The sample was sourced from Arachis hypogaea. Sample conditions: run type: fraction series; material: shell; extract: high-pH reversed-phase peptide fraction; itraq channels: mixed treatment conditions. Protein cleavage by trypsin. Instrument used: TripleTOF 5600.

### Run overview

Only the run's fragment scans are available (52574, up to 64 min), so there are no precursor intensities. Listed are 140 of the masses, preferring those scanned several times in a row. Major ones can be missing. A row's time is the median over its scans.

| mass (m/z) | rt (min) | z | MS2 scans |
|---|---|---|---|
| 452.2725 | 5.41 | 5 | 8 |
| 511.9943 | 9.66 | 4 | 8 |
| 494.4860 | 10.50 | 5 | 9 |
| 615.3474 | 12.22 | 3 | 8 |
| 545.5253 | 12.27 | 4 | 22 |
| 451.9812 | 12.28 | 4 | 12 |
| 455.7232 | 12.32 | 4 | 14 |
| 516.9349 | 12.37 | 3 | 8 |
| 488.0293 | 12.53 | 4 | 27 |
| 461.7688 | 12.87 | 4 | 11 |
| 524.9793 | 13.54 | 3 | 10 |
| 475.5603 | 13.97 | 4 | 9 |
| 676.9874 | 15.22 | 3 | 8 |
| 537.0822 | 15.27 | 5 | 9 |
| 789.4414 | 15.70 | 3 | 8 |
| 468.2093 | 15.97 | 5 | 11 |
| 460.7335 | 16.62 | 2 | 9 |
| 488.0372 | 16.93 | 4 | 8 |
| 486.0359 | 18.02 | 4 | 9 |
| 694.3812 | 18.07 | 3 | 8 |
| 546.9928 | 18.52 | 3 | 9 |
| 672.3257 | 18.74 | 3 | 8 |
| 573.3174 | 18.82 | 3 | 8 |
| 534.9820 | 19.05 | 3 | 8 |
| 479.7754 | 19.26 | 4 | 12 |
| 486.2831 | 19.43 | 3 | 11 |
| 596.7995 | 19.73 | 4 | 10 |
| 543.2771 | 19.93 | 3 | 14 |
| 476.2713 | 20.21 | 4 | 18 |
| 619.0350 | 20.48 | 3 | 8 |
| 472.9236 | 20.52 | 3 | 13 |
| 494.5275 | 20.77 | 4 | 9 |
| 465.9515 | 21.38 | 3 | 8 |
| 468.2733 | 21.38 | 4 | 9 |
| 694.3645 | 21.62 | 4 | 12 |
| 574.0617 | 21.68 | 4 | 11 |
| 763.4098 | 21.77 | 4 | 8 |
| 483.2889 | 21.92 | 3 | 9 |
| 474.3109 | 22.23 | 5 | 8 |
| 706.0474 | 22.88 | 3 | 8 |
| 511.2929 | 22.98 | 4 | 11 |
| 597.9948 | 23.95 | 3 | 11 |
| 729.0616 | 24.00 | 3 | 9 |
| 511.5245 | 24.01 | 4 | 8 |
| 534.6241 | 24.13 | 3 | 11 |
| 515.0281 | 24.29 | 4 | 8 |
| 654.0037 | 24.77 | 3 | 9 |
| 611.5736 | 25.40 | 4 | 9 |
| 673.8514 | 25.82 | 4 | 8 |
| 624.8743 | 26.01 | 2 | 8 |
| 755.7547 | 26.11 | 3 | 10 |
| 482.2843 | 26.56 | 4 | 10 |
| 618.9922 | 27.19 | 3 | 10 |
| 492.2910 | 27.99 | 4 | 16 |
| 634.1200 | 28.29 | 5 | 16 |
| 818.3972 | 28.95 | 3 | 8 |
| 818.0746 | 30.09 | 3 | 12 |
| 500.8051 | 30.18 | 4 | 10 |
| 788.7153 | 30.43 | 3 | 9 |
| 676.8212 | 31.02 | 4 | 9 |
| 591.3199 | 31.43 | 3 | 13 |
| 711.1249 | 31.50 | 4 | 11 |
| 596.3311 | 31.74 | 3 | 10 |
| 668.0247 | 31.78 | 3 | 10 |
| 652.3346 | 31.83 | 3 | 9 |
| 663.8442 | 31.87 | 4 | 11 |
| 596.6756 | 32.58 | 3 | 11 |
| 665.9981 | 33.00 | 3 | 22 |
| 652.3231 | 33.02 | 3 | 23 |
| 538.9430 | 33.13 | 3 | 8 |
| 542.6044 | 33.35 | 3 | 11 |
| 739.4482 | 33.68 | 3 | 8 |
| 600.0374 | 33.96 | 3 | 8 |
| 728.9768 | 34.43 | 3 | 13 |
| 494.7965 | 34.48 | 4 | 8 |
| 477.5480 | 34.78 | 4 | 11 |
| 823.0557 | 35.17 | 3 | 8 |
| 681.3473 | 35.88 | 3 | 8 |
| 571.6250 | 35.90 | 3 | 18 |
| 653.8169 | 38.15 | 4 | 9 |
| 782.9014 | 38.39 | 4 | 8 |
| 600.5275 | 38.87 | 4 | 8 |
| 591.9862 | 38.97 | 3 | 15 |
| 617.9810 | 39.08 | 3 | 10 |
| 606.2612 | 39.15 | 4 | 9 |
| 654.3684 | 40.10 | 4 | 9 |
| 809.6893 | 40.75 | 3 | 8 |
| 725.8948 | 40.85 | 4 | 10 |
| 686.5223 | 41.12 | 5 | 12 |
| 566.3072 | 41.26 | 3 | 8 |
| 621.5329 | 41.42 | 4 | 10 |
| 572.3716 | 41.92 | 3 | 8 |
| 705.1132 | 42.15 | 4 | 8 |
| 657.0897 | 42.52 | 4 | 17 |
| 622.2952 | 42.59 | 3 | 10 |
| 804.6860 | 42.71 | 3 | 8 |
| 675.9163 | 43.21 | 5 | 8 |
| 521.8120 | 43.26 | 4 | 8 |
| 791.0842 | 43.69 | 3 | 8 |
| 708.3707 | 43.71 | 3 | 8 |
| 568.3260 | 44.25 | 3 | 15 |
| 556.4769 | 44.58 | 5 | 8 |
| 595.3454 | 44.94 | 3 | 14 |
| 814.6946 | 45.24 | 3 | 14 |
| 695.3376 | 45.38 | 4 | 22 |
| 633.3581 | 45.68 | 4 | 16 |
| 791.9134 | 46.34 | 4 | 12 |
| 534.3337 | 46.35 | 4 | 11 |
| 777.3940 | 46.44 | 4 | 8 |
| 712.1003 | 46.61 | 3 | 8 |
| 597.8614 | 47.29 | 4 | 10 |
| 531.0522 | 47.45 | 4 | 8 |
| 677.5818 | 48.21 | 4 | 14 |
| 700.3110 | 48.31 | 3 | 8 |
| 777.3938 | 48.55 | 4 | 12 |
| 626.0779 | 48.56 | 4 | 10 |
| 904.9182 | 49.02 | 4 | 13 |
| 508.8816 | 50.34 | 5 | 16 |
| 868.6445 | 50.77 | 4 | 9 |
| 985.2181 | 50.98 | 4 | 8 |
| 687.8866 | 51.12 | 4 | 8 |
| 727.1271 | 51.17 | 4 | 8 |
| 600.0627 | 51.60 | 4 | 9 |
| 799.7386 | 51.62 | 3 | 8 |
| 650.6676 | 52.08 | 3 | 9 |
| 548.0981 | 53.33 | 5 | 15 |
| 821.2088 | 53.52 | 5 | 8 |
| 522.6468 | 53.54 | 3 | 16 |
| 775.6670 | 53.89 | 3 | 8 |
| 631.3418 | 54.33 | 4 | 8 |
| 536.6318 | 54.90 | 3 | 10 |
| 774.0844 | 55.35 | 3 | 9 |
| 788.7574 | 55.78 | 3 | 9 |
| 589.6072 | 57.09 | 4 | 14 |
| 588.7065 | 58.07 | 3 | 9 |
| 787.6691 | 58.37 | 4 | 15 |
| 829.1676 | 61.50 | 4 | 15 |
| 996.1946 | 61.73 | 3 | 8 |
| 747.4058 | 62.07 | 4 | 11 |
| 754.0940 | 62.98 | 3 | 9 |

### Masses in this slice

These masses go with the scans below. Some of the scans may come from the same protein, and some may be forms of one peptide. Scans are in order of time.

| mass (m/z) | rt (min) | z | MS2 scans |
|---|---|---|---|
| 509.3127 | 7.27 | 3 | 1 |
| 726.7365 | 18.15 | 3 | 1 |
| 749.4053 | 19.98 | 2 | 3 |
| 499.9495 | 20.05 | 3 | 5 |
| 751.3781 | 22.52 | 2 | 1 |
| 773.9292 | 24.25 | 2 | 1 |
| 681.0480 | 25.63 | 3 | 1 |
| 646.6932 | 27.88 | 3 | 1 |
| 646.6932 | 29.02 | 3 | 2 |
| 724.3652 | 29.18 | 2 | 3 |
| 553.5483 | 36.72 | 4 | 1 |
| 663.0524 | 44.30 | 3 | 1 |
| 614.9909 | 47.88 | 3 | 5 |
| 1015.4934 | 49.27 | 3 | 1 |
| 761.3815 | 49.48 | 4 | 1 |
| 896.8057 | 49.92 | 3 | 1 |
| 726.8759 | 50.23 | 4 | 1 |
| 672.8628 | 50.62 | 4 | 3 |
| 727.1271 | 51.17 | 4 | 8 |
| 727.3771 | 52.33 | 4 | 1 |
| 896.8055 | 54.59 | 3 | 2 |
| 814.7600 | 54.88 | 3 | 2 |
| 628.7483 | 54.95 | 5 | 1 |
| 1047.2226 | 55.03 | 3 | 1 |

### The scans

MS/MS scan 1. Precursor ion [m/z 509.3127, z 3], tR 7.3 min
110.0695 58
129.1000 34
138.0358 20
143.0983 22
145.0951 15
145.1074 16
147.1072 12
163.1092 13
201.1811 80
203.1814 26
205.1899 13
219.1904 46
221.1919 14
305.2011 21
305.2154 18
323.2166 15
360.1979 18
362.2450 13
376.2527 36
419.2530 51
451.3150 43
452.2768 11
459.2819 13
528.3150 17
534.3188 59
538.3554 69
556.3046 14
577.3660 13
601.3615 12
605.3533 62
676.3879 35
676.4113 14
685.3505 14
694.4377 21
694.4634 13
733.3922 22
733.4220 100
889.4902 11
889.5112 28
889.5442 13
Leading candidate: (+304.21)-ATGAAGVGVSK(+304.21)
Assignment confidence: confident, 99%
Peak assignments:
y1: 451.3150
y2: 538.3554
y4: 694.4377
b1: 376.2527
b3: 534.3188
b4: 605.3533
b5: 676.3879
b6: 733.4220
b8: 889.5112
y7-H2O^2: 452.2768
b2-H2O: 459.2819
intact tag: 305.2154

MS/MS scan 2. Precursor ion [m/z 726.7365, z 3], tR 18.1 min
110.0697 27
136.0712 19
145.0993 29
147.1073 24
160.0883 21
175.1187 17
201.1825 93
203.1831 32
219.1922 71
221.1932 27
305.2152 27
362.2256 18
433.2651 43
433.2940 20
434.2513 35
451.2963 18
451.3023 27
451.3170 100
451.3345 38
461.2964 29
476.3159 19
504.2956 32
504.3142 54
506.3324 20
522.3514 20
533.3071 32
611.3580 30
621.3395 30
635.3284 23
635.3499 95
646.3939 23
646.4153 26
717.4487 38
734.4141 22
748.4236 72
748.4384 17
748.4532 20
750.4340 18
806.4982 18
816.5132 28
Leading candidate: (+304.21)-QAMLPPGTVDENAVK(+304.21)
Assignment confidence: fairly confident, 90%
Peak assignments:
y1: 451.3170
b1: 433.2651
b2: 504.3142
b3: 635.3499
b4: 748.4384
a2: 476.3159
intact tag: 305.2152

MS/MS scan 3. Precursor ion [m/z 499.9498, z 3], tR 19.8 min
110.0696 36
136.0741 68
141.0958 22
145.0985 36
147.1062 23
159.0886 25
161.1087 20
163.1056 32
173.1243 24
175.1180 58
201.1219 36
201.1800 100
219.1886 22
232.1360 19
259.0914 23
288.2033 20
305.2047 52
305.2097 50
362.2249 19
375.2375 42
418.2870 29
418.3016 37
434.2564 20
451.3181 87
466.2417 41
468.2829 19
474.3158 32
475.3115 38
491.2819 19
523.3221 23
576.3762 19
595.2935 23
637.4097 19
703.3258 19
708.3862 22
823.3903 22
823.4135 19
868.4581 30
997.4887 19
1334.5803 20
Leading candidate: (+304.21)-LGTVDIEYQR
Assignment confidence: confident, 99%
Peak assignments:
y1: 175.1180
y3: 466.2417
y4: 595.2935
y6: 823.3903
b1: 418.3016
b2: 475.3115
b3: 576.3762
imm Y: 136.0741

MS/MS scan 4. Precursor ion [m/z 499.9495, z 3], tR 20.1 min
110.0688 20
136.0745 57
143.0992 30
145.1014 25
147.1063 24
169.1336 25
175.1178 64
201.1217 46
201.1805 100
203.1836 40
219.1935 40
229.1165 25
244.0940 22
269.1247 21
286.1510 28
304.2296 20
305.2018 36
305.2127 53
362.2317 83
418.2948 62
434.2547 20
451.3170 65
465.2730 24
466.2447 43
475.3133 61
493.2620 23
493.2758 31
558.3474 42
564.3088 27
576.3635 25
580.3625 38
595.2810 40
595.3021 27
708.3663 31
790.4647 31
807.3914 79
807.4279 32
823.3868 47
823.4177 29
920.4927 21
The same precursor as scan 3 and at about the same time. Recurring here: that scan's b1, b2, b3, y1, y3, y4 and y6.
Leading candidate: (+304.21)-LGTVDIEYQR
Assignment confidence: confident, 99%
Peak assignments:
y1: 175.1178
y3: 466.2447
y4: 595.2810
y5: 708.3663
y6: 823.3868
b1: 418.2948
b2: 475.3133
b3: 576.3635
b5: 790.4647
y2-NH3: 286.1510
b3-H2O: 558.3474
imm Y: 136.0745
intact tag: 305.2127

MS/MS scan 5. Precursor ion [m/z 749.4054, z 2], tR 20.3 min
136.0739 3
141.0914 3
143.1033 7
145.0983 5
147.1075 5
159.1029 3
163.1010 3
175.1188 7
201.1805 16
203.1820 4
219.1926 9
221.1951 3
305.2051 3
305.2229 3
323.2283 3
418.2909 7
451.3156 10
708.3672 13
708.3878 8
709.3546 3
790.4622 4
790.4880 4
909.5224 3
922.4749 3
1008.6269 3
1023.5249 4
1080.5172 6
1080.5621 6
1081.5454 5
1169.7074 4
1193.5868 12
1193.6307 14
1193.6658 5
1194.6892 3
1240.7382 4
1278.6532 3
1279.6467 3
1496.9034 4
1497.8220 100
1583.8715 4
Same neutral mass as scan 4, at another charge and at about the same time. The peaks in common include that scan's b1, b5, y1 and y5.
Leading candidate: (+304.21)-LGTVDIEYQR
Assignment confidence: confident, 99%
Peak assignments:
y1: 175.1188
y5: 708.3672
y7: 922.4749
y8: 1023.5249
y9: 1080.5172
b1: 418.2909
b5: 790.4622
precursor: 1497.8220
imm Y: 136.0739

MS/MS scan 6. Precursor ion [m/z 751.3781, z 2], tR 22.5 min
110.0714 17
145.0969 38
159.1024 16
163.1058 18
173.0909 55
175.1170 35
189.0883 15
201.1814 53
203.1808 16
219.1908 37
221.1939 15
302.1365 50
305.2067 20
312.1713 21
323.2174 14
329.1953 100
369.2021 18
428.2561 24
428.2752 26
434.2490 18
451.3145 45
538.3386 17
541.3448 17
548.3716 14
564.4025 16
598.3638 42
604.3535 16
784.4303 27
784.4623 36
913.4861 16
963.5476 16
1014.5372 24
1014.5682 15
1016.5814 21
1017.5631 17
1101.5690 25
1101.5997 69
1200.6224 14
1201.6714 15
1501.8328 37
Leading candidate: TAEVSTEWGIVPGR
Assignment confidence: confident, 99%
Peak assignments:
y1: 175.1170
y3: 329.1953
y4: 428.2561
y5: 541.3448
y6: 598.3638
y8: 913.4861
y9: 1014.5372
y10: 1101.5690
y11: 1200.6224
b2: 173.0909
b3: 302.1365
y3-NH3: 312.1713
a2: 145.0969
int(ST): 189.0883

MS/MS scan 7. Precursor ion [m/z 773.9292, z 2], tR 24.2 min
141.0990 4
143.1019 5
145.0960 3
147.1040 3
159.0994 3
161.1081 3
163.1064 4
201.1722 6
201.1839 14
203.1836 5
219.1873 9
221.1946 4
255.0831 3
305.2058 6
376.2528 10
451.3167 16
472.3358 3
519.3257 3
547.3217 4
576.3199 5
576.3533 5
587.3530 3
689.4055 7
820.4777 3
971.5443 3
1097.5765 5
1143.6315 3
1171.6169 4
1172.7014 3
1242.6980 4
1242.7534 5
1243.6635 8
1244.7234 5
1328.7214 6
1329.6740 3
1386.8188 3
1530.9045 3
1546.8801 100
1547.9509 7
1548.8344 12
Leading candidate: (+304.21)-AAELMFEK(+304.21)
Assignment confidence: fairly confident, 90%
Peak assignments:
y1: 451.3167
y5: 971.5443
y7: 1171.6169
b1: 376.2528
b3: 576.3199
b4: 689.4055

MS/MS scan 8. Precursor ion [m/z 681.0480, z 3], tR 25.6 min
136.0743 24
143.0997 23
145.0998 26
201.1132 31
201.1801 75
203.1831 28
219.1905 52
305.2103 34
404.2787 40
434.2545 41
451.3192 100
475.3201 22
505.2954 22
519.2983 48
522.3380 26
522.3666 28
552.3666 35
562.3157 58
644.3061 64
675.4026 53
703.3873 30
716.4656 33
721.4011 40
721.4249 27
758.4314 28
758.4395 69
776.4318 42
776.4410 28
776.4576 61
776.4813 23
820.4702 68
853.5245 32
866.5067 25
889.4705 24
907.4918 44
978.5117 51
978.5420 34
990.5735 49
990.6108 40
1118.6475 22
Leading candidate: (+304.21)-VDTTVLGLSAEEAK(+304.21)
Assignment confidence: fairly confident, 90%
Peak assignments:
y1: 451.3192
b1: 404.2787
b4: 721.4011
b5: 820.4702
b7: 990.5735
b4-H2O: 703.3873
intact tag: 305.2103

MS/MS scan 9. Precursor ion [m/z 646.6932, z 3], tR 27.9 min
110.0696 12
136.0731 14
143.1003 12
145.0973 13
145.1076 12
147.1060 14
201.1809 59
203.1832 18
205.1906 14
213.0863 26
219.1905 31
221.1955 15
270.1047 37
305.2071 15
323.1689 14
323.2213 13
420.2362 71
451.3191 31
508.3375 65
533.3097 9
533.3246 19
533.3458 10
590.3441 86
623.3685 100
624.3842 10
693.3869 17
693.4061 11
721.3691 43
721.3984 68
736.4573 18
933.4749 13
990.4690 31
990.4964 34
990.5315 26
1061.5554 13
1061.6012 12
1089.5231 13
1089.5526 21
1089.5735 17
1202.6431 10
Leading candidate: (+304.21)-DLGMPDGVLIN(+0.98)GK(+304.21)
Assignment confidence: confident, 99%
Peak assignments:
y1: 451.3191
y2: 508.3375
y3: 623.3685
y4: 736.4573
b1: 420.2362
b2: 533.3246
b3: 590.3441
b4: 721.3984
b6: 933.4749
b7: 990.4964
b8: 1089.5526
b9: 1202.6431
int(PD): 213.0863

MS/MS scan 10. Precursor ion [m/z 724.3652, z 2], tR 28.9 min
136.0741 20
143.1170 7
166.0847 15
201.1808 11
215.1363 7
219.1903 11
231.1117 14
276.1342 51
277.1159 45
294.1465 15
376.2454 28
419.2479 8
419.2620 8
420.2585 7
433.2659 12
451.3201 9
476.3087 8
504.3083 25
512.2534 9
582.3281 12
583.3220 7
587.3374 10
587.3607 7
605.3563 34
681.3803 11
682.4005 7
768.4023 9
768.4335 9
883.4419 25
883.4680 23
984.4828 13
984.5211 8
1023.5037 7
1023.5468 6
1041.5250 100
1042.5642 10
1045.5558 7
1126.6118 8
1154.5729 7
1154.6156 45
Leading candidate: (+304.21)-AGATYDTGIQF
Assignment confidence: confident, 99%
Peak assignments:
y1: 166.0847
y2: 294.1465
b1: 376.2454
b2: 433.2659
b3: 504.3083
b4: 605.3563
b5: 768.4335
b6: 883.4419
b7: 984.4828
b8: 1041.5250
b9: 1154.6156
y2-H2O: 276.1342
y2-NH3: 277.1159
b4-H2O: 587.3374
b8-H2O: 1023.5037
a3: 476.3087
a9: 1126.6118
imm Y: 136.0741

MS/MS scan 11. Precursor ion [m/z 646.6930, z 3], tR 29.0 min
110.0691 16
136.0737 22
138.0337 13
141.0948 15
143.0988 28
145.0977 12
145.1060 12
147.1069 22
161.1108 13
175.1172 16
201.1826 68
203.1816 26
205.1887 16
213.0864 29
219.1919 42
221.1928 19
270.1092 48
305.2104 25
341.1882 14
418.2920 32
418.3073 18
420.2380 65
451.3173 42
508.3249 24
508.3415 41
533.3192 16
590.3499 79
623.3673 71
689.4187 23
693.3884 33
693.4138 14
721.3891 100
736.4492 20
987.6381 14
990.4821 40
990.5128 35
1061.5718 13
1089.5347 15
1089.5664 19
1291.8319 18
Same precursor as scan 9. Shared peaks include scan 9's b3, b4, b7, b8, y1, y2, y3 and y4.
Leading candidate: (+304.21)-DLGMPDGVLIN(+0.98)GK(+304.21)
Assignment confidence: confident, 99%
Peak assignments:
y1: 451.3173
y2: 508.3415
y3: 623.3673
y4: 736.4492
b1: 420.2380
b2: 533.3192
b3: 590.3499
b4: 721.3891
b7: 990.4821
b8: 1089.5664
a4: 693.3884
int(PD): 213.0864
int(PDG): 270.1092
intact tag: 305.2104

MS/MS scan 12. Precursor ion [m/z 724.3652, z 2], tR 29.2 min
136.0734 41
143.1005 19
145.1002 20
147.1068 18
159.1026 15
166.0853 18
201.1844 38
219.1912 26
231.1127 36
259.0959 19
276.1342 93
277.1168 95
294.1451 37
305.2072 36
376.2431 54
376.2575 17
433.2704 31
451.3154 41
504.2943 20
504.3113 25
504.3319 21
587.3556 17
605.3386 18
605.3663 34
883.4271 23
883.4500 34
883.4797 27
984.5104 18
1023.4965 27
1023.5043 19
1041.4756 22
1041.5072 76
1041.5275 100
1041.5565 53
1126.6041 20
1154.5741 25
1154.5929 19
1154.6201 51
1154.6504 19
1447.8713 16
Same precursor as scan 10 and at about the same time. Recurring here: scan 10's b2, b3, b4, b6, b8, b9, y1 and y2.
Leading candidate: (+304.21)-AGATYDTGIQF
Assignment confidence: confident, 99%
Peak assignments:
y1: 166.0853
y2: 294.1451
b1: 376.2431
b2: 433.2704
b3: 504.3113
b4: 605.3663
b6: 883.4500
b7: 984.5104
b8: 1041.5072
b9: 1154.5929
y2-H2O: 276.1342
y2-NH3: 277.1168
b4-H2O: 587.3556
b8-H2O: 1023.5043
a9: 1126.6041
imm Y: 136.0734

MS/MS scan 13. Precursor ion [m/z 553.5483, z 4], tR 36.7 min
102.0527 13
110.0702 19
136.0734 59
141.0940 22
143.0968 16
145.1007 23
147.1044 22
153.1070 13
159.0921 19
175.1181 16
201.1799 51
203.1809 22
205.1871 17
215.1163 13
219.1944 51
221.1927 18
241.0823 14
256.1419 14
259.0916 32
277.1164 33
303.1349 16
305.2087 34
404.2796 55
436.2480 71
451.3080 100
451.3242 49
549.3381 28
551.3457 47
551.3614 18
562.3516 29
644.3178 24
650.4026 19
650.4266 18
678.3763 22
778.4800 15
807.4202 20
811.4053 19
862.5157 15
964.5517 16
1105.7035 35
Leading candidate: (+304.21)-VFVQEGIYDEFEK(+304.21)
Assignment confidence: fairly confident, 95%
Peak assignments:
y1: 451.3242
b1: 404.2796
b2: 551.3457
b3: 650.4266
b4: 778.4800
b6: 964.5517
y2-H2O: 562.3516
y8-NH3^2: 644.3178
imm Y: 136.0734

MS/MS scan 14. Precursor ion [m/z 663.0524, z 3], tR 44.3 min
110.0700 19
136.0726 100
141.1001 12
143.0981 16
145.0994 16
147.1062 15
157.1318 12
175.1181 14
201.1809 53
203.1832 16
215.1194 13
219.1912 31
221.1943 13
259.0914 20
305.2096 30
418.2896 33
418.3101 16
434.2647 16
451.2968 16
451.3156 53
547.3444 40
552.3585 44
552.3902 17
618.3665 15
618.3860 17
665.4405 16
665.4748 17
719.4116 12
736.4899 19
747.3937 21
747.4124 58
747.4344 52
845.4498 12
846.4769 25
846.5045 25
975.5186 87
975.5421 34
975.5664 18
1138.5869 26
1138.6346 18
Leading candidate: (+304.21)-IEAEVEYLAITK(+304.21)
Assignment confidence: confident, 99%
Peak assignments:
y1: 451.3156
y2: 552.3585
y3: 665.4405
y4: 736.4899
b1: 418.2896
b2: 547.3444
b3: 618.3860
b4: 747.4124
b5: 846.4769
b6: 975.5186
b7: 1138.5869
imm Y: 136.0726
intact tag: 305.2096

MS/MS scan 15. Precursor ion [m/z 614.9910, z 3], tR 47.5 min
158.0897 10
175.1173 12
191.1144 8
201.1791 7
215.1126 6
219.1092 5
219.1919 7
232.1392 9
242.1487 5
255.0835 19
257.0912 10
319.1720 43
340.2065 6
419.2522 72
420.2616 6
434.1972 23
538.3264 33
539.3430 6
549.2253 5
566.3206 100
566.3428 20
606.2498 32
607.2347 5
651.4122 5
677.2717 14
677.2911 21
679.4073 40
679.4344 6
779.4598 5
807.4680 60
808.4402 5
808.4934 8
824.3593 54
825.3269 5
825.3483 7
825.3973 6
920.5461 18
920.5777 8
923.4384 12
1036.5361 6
Leading candidate: (+304.21)-NFIQLVFAGDDSGR
Assignment confidence: confident, 99%
Peak assignments:
y1: 175.1173
y2: 232.1392
y3: 319.1720
y4: 434.1972
y5: 549.2253
y6: 606.2498
y7: 677.2911
y8: 824.3593
y9: 923.4384
b1: 419.2522
b2: 566.3206
b3: 679.4073
b4: 807.4680
b5: 920.5461
y1-NH3: 158.0897
y2-NH3: 215.1126
a2: 538.3264
a3: 651.4122
int(IQ): 242.1487

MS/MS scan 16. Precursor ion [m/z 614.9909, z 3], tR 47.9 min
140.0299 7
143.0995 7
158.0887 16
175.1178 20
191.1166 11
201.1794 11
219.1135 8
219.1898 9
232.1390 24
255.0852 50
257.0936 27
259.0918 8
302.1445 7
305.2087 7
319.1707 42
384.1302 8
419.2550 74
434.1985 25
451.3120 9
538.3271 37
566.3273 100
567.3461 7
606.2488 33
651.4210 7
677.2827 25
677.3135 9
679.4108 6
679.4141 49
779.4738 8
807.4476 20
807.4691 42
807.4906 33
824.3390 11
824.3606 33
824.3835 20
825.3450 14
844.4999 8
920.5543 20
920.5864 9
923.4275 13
Same precursor as scan 15 and at about the same time. Recurring here: that scan's y1, y2, y3, y4, y6, y7, y8 and y9.
Leading candidate: (+304.21)-NFIQLVFAGDDSGR
Assignment confidence: confident, 99%
Peak assignments:
y1: 175.1178
y2: 232.1390
y3: 319.1707
y4: 434.1985
y6: 606.2488
y7: 677.2827
y8: 824.3606
y9: 923.4275
b1: 419.2550
b2: 566.3273
b3: 679.4108
b4: 807.4691
b5: 920.5543
y3-NH3: 302.1445
a2: 538.3271
a3: 651.4210
a4: 779.4738
int(FA-CO): 191.1166
int(FA): 219.1135

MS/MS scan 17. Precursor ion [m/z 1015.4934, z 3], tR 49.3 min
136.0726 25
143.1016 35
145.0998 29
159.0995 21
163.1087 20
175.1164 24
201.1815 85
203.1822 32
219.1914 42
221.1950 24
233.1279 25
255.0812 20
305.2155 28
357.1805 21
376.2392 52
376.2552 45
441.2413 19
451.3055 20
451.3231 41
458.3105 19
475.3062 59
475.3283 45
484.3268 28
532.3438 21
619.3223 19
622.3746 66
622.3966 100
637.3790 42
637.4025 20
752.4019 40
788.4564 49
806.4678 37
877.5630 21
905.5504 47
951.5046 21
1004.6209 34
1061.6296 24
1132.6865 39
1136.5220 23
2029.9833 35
Leading candidate: (+304.21)-AVFPSVVGAIDQMDIDEAEN(+0.98)GEK(+304.21) as its M+1 isotope
Assignment confidence: tentative, 60%
Close rivals: (+304.21)-AVFPSVVGAIDQ(+0.98)MDIDEAENGEK(+304.21) as its M+1 isotope [doubtful, 15%]; (+304.21)-AVFPSVVGAIDQ(+0.98)MDIDEAEN(+0.98)GEK(+304.21) [doubtful, 15%]
Peak assignments (best match):
y1: 451.3231
y3: 637.3790
y4: 752.4019
y5^2: 441.2413
b1: 376.2552
b2: 475.3283
b3: 622.3966
b5: 806.4678
b6: 905.5504
b7: 1004.6209
b8: 1061.6296
b9: 1132.6865
b5-H2O: 788.4564
int(IDQ): 357.1805
intact tag: 305.2155

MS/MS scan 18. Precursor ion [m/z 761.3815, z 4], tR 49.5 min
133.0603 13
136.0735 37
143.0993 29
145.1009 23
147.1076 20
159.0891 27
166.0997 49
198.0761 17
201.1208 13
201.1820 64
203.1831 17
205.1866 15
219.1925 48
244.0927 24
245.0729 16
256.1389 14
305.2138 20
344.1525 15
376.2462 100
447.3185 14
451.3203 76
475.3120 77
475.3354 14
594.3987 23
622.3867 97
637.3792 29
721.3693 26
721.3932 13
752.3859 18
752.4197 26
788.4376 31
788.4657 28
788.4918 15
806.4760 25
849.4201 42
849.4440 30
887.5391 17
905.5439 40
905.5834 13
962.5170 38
Leading candidate: (+304.21)-AVFPSVVGAIDQMDIDEAENGEK(+304.21)
Assignment confidence: fairly confident, 90%
Peak assignments:
y1: 451.3203
y3: 637.3792
b1: 376.2462
b2: 475.3120
b3: 622.3867
b5: 806.4760
b6: 905.5439
b5-H2O: 788.4657
b6-H2O: 887.5391
a2: 447.3185
a3: 594.3987
int(DQ): 244.0927
intact tag: 305.2138

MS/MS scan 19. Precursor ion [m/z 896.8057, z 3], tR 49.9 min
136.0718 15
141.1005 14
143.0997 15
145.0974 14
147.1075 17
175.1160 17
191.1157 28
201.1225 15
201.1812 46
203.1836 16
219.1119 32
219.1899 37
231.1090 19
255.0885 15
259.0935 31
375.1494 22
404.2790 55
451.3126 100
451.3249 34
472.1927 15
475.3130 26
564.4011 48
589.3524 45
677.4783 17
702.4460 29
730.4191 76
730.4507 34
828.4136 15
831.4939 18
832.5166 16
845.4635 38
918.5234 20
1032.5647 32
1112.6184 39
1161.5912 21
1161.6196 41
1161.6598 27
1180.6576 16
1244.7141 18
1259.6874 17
Leading candidate: (+304.21)-VANIESGGEFTVSSAEEIIK(+304.21)
Assignment confidence: confident, 99%
Peak assignments:
y1: 451.3126
y2: 564.4011
y3: 677.4783
y8: 1180.6576
b1: 404.2790
b2: 475.3130
b3: 589.3524
b4: 702.4460
b5: 831.4939
b6: 918.5234
b8: 1032.5647
b9: 1161.5912
int(SSAE): 375.1494

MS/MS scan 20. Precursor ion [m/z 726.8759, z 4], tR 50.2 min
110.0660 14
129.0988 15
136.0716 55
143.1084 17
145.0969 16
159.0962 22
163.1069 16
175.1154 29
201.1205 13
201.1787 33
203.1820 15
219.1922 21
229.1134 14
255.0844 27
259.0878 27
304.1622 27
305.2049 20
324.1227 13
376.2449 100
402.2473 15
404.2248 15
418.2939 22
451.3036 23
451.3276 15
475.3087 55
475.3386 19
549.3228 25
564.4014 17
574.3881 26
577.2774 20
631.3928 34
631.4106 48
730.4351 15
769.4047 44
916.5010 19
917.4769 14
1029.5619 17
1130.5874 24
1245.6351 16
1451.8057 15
Leading candidate: (+304.21)-AVVGIGGPLDHPDQNTLFGYFNIR
Assignment confidence: fairly confident, 90%
Peak assignments:
y3: 402.2473
y4: 549.3228
y6: 769.4047
y8: 1029.5619
y9: 1130.5874
b1: 376.2449
b2: 475.3087
b3: 574.3881
b4: 631.4106

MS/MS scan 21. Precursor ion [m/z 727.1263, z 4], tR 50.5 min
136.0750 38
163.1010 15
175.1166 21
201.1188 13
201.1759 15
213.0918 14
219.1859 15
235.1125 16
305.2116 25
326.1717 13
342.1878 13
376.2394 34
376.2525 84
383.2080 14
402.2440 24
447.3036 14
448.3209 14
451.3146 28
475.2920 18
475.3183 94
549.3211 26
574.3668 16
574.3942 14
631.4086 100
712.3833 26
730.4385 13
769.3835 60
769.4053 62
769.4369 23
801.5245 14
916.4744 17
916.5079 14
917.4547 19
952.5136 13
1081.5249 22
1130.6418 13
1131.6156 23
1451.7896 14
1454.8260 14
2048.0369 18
Leading candidate: (+304.21)-AVVGIGGPLDHPDQN(+0.98)TLFGYFNIR
Assignment confidence: tentative, 45%
Close rivals: (+304.21)-AVVGIGGPLDHPDQNTLFGYFNIR as its M+1 isotope [doubtful, 20%]; (+304.21)-AVVGIGGPLDHPDQ(+0.98)NTLFGYFNIR [doubtful, 20%]
Peak assignments (best match):
y1: 175.1166
y3: 402.2440
y4: 549.3211
y5: 712.3833
y6: 769.4053
y7: 916.4744
y17: 2048.0369
y19^2: 1081.5249
b1: 376.2525
b2: 475.3183
b3: 574.3942
b4: 631.4086
b6: 801.5245
int(PLD): 326.1717
imm Y: 136.0750

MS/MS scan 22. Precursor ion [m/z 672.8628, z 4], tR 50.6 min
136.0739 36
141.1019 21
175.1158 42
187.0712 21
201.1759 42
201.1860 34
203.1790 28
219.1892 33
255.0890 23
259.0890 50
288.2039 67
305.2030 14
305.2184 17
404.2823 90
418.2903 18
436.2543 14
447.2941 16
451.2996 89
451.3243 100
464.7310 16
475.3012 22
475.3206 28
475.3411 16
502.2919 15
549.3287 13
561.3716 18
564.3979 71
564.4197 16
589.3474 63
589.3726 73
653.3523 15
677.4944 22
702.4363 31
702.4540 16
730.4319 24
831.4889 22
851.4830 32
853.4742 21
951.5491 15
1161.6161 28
The same neutral mass as scan 19, at another charge. The peaks in common include scan 19's b1, b2, b4, b5, b9, y1, y2 and y3.
Leading candidate: (+304.21)-VANIESGGEFTVSSAEEIIK(+304.21)
Assignment confidence: fairly confident, 90%
Peak assignments:
y1: 451.3243
y2: 564.3979
y3: 677.4944
b1: 404.2823
b2: 475.3206
b3: 589.3726
b4: 702.4540
b5: 831.4889
b9: 1161.6161
a3: 561.3716

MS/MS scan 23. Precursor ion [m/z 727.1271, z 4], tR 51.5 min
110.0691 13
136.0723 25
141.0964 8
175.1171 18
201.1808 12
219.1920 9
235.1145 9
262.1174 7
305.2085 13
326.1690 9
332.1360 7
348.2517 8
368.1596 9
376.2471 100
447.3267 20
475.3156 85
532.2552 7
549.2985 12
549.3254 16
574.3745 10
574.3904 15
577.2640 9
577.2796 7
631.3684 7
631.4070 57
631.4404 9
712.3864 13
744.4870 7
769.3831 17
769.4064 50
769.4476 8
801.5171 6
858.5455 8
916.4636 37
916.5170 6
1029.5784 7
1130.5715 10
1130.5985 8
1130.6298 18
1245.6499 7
Leading candidate: (+304.21)-AVVGIGGPLDHPDQNTLFGYFNIR as its M+1 isotope
Assignment confidence: tentative, 45%
Close rivals: (+304.21)-AVVGIGGPLDHPDQN(+0.98)TLFGYFNIR [doubtful, 30%]; (+304.21)-AVVGIGGPLDHPDQ(+0.98)NTLFGYFNIR [doubtful, 10%]
Peak assignments (best match):
y1: 175.1171
y5: 712.3864
y6: 769.4064
y7: 916.4636
y9: 1130.5985
b1: 376.2471
b2: 475.3156
b3: 574.3904
b4: 631.4070
b5: 744.4870
b6: 801.5171
b7: 858.5455
a1: 348.2517
a2: 447.3267
int(FN): 262.1174
int(PLD): 326.1690
int(FGY): 368.1596
imm H: 110.0691

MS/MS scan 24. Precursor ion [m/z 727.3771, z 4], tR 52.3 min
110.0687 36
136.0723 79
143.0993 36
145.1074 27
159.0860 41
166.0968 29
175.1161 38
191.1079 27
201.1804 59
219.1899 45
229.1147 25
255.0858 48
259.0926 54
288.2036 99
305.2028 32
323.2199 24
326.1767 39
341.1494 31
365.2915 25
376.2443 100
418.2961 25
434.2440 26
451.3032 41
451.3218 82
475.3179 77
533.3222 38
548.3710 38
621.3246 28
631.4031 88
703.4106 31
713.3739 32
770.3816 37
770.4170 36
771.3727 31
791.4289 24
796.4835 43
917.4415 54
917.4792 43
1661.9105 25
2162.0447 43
Leading candidate: (+304.21)-AVVGIGGPLDHPDQNTLFGYFN(+0.98)IR as its M+1 isotope
Assignment confidence: leaning, 75%
Close rivals: (+304.21)-AVVGIGGPLDHPDQN(+0.98)TLFGYFN(+0.98)IR [doubtful, 10%]
Peak assignments (best match):
y1: 175.1161
y2: 288.2036
y5: 713.3739
y6: 770.3816
y7: 917.4415
y19: 2162.0447
b1: 376.2443
b2: 475.3179
b4: 631.4031
imm H: 110.0687

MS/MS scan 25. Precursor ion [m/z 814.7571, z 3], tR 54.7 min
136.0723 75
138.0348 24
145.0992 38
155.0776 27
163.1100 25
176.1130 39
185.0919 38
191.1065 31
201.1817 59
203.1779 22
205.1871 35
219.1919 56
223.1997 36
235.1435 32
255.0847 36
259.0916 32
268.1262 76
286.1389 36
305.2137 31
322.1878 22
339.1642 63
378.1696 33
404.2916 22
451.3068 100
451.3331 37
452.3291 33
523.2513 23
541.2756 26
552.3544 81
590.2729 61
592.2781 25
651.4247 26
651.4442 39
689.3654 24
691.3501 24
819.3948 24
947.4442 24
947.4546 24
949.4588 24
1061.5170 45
Leading candidate: (+42.01)-AATATTSQVYVDVIDDVVTK(+304.21)
Assignment confidence: tentative, 60%
Peak assignments:
y3: 651.4247
b2: 185.0919
b3: 286.1389
b3-H2O: 268.1262
b4-H2O: 339.1642
intact tag: 305.2137

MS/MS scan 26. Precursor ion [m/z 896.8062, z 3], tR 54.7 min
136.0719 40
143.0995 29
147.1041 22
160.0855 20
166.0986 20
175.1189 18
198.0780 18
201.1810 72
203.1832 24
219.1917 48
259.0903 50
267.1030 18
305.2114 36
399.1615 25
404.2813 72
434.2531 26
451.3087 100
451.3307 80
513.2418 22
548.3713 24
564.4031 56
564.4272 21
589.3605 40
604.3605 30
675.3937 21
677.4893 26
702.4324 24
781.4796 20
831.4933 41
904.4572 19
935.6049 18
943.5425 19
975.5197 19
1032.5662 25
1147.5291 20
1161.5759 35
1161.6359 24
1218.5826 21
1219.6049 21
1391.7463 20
Same precursor as scan 19, but 5 min later. Recurring here: that scan's b1, b3, b5, b8, y2 and y3.
Leading candidate: (+304.21)-VANIESGGEFTVSSAEEIIK(+304.21)
Assignment confidence: fairly confident, 90%
Peak assignments:
y2: 564.4031
y3: 677.4893
b1: 404.2813
b3: 589.3605
b5: 831.4933
b8: 1032.5662
intact tag: 305.2114

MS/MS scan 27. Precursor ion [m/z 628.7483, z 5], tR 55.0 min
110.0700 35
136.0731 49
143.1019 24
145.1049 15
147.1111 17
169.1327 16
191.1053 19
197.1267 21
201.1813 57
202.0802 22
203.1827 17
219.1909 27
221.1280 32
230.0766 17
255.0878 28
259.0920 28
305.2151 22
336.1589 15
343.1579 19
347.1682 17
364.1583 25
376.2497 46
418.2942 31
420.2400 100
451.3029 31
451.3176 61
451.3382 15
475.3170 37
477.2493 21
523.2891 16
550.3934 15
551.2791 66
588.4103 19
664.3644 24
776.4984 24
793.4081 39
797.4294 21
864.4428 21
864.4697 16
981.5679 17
Leading candidate: (+304.21)-DMLEAITFSNLYAPEHLIINVK(+304.21)
Assignment confidence: fairly confident, 90%
Peak assignments:
y1: 451.3176
y2: 550.3934
b1: 420.2400
b2: 551.2791
b3: 664.3644
b4: 793.4081
b5: 864.4428
a2: 523.2891
int(PEHL): 477.2493
imm H: 110.0700
imm Y: 136.0731
intact tag: 305.2151

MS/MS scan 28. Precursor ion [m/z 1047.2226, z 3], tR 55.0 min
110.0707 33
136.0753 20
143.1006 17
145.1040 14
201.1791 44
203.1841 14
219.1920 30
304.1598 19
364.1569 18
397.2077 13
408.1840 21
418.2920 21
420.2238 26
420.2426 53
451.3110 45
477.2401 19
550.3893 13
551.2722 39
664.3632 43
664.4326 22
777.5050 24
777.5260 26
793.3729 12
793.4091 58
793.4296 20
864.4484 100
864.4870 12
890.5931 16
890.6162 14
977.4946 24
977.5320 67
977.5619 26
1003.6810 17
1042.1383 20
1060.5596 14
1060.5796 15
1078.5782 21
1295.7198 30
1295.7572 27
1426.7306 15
The same neutral mass as scan 27, in a different charge state and at about the same time. The peaks in common include that scan's b1, b2, b3, b4, b5, y1 and y2.
Leading candidate: (+304.21)-DMLEAITFSNLYAPEHLIINVK(+304.21)
Assignment confidence: confident, 99%
Peak assignments:
y1: 451.3110
y2: 550.3893
y3: 664.4326
y4: 777.5050
y5: 890.5931
y6: 1003.6810
b1: 420.2426
b2: 551.2722
b3: 664.3632
b4: 793.4091
b5: 864.4484
b6: 977.5320
b7: 1078.5782
b10: 1426.7306
b7-H2O: 1060.5596
imm H: 110.0707
imm Y: 136.0753

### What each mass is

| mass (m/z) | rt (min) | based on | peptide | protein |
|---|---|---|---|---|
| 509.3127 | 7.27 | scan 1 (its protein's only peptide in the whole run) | (+304.21)-ATGAAGVGVSK(+304.21) | Auxin efflux carrier component (A0A445DGU6) (rests on one peptide) |
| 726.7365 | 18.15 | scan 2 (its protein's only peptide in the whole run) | (+304.21)-QAMLPPGTVDENAVK(+304.21) | Phosphoglycerate mutase family protein (A0A445EH75) (rests on one peptide) |
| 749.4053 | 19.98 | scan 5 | (+304.21)-LGTVDIEYQR | Expansin-like EG45 domain-containing protein (A0A445AS24) |
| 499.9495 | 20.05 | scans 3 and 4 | (+304.21)-LGTVDIEYQR | Expansin-like EG45 domain-containing protein (A0A445AS24) |
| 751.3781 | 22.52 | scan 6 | TAEVSTEWGIVPGR | Uncharacterized protein (A0A444Y8H9) |
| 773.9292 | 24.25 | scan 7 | (+304.21)-AAELMFEK(+304.21) | Actin-related protein 4 (A0A444XDK0) |
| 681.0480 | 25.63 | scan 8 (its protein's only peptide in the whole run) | (+304.21)-VDTTVLGLSAEEAK(+304.21) | Glucose-1-phosphate adenylyltransferase (A0A445CBZ6) (rests on one peptide) |
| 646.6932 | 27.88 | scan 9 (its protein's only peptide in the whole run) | (+304.21)-DLGMPDGVLIN(+0.98)GK(+304.21) | Monocopper oxidase-like protein (A0A445ASR0) (rests on one peptide) |
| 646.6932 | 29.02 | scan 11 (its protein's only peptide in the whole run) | (+304.21)-DLGMPDGVLIN(+0.98)GK(+304.21) | Monocopper oxidase-like protein (A0A445ASR0) (rests on one peptide) |
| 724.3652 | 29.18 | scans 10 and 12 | (+304.21)-AGATYDTGIQF | Expansin-like EG45 domain-containing protein (A0A445AS24) |
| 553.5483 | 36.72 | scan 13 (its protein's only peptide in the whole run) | (+304.21)-VFVQEGIYDEFEK(+304.21) | Aldehyde dehydrogenase 1 (A0A444Z013) (rests on one peptide) |
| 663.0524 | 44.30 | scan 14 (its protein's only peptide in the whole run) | (+304.21)-IEAEVEYLAITK(+304.21) | WPP domain-interacting protein (A0A445CY75) (rests on one peptide) |
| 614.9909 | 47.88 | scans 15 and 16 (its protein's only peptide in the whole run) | (+304.21)-NFIQLVFAGDDSGR | Strictosidine synthase conserved region domain-containing protein (A0A445A659) (rests on one peptide) |
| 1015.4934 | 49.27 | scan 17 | (+304.21)-AVFPSVVGAIDQMDIDEAEN(+0.98)GEK(+304.21) as its M+1 isotope (uncertain) | Actin-related protein 4 (A0A444XDK0) |
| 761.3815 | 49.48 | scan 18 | (+304.21)-AVFPSVVGAIDQMDIDEAENGEK(+304.21) | Actin-related protein 4 (A0A444XDK0) |
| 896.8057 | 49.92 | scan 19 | (+304.21)-VANIESGGEFTVSSAEEIIK(+304.21) | Glutaredoxin-dependent peroxiredoxin (Q06H32) |
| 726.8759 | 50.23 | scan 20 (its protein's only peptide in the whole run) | (+304.21)-AVVGIGGPLDHPDQNTLFGYFNIR | Uncharacterized protein (A0A444YYC7) (rests on one peptide) |
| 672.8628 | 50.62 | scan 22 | (+304.21)-VANIESGGEFTVSSAEEIIK(+304.21) | Glutaredoxin-dependent peroxiredoxin (Q06H32) |
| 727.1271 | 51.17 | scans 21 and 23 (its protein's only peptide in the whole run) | (+304.21)-AVVGIGGPLDHPDQNTLFGYFNIR as its M+1 isotope (modification uncertain) | Uncharacterized protein (A0A444YYC7) (rests on one peptide) |
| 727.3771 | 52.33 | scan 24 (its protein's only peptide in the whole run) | (+304.21)-AVVGIGGPLDHPDQNTLFGYFN(+0.98)IR as its M+1 isotope (modification uncertain) | Uncharacterized protein (A0A444YYC7) (rests on one peptide) |
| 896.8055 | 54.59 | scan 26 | (+304.21)-VANIESGGEFTVSSAEEIIK(+304.21) | Glutaredoxin-dependent peroxiredoxin (Q06H32) |
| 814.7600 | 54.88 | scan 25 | (+42.01)-AATATTSQVYVDVIDDVVTK(+304.21) (uncertain) | Uncharacterized protein (A0A444Y8H9), if the peptide is right |
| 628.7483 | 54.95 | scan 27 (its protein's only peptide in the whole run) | (+304.21)-DMLEAITFSNLYAPEHLIINVK(+304.21) | Histidinol dehydrogenase, chloroplastic (A0A444WPM8) (rests on one peptide) |
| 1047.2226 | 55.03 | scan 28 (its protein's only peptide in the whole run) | (+304.21)-DMLEAITFSNLYAPEHLIINVK(+304.21) | Histidinol dehydrogenase, chloroplastic (A0A444WPM8) (rests on one peptide) |

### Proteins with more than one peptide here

- Scans 3, 4, 5, 10 and 12: 2 peptides of Expansin-like EG45 domain-containing protein (Ahy_B01g053563, A0A445AS24). These scans cover residues 124-133 and 231-241 of its 241 residues.
- Scans 7, 17 and 18: 2 peptides of Actin-related protein 4 (Ahy_B09g095325, A0A444XDK0). These scans cover residues 31-53 and 141-148 of its 439 residues.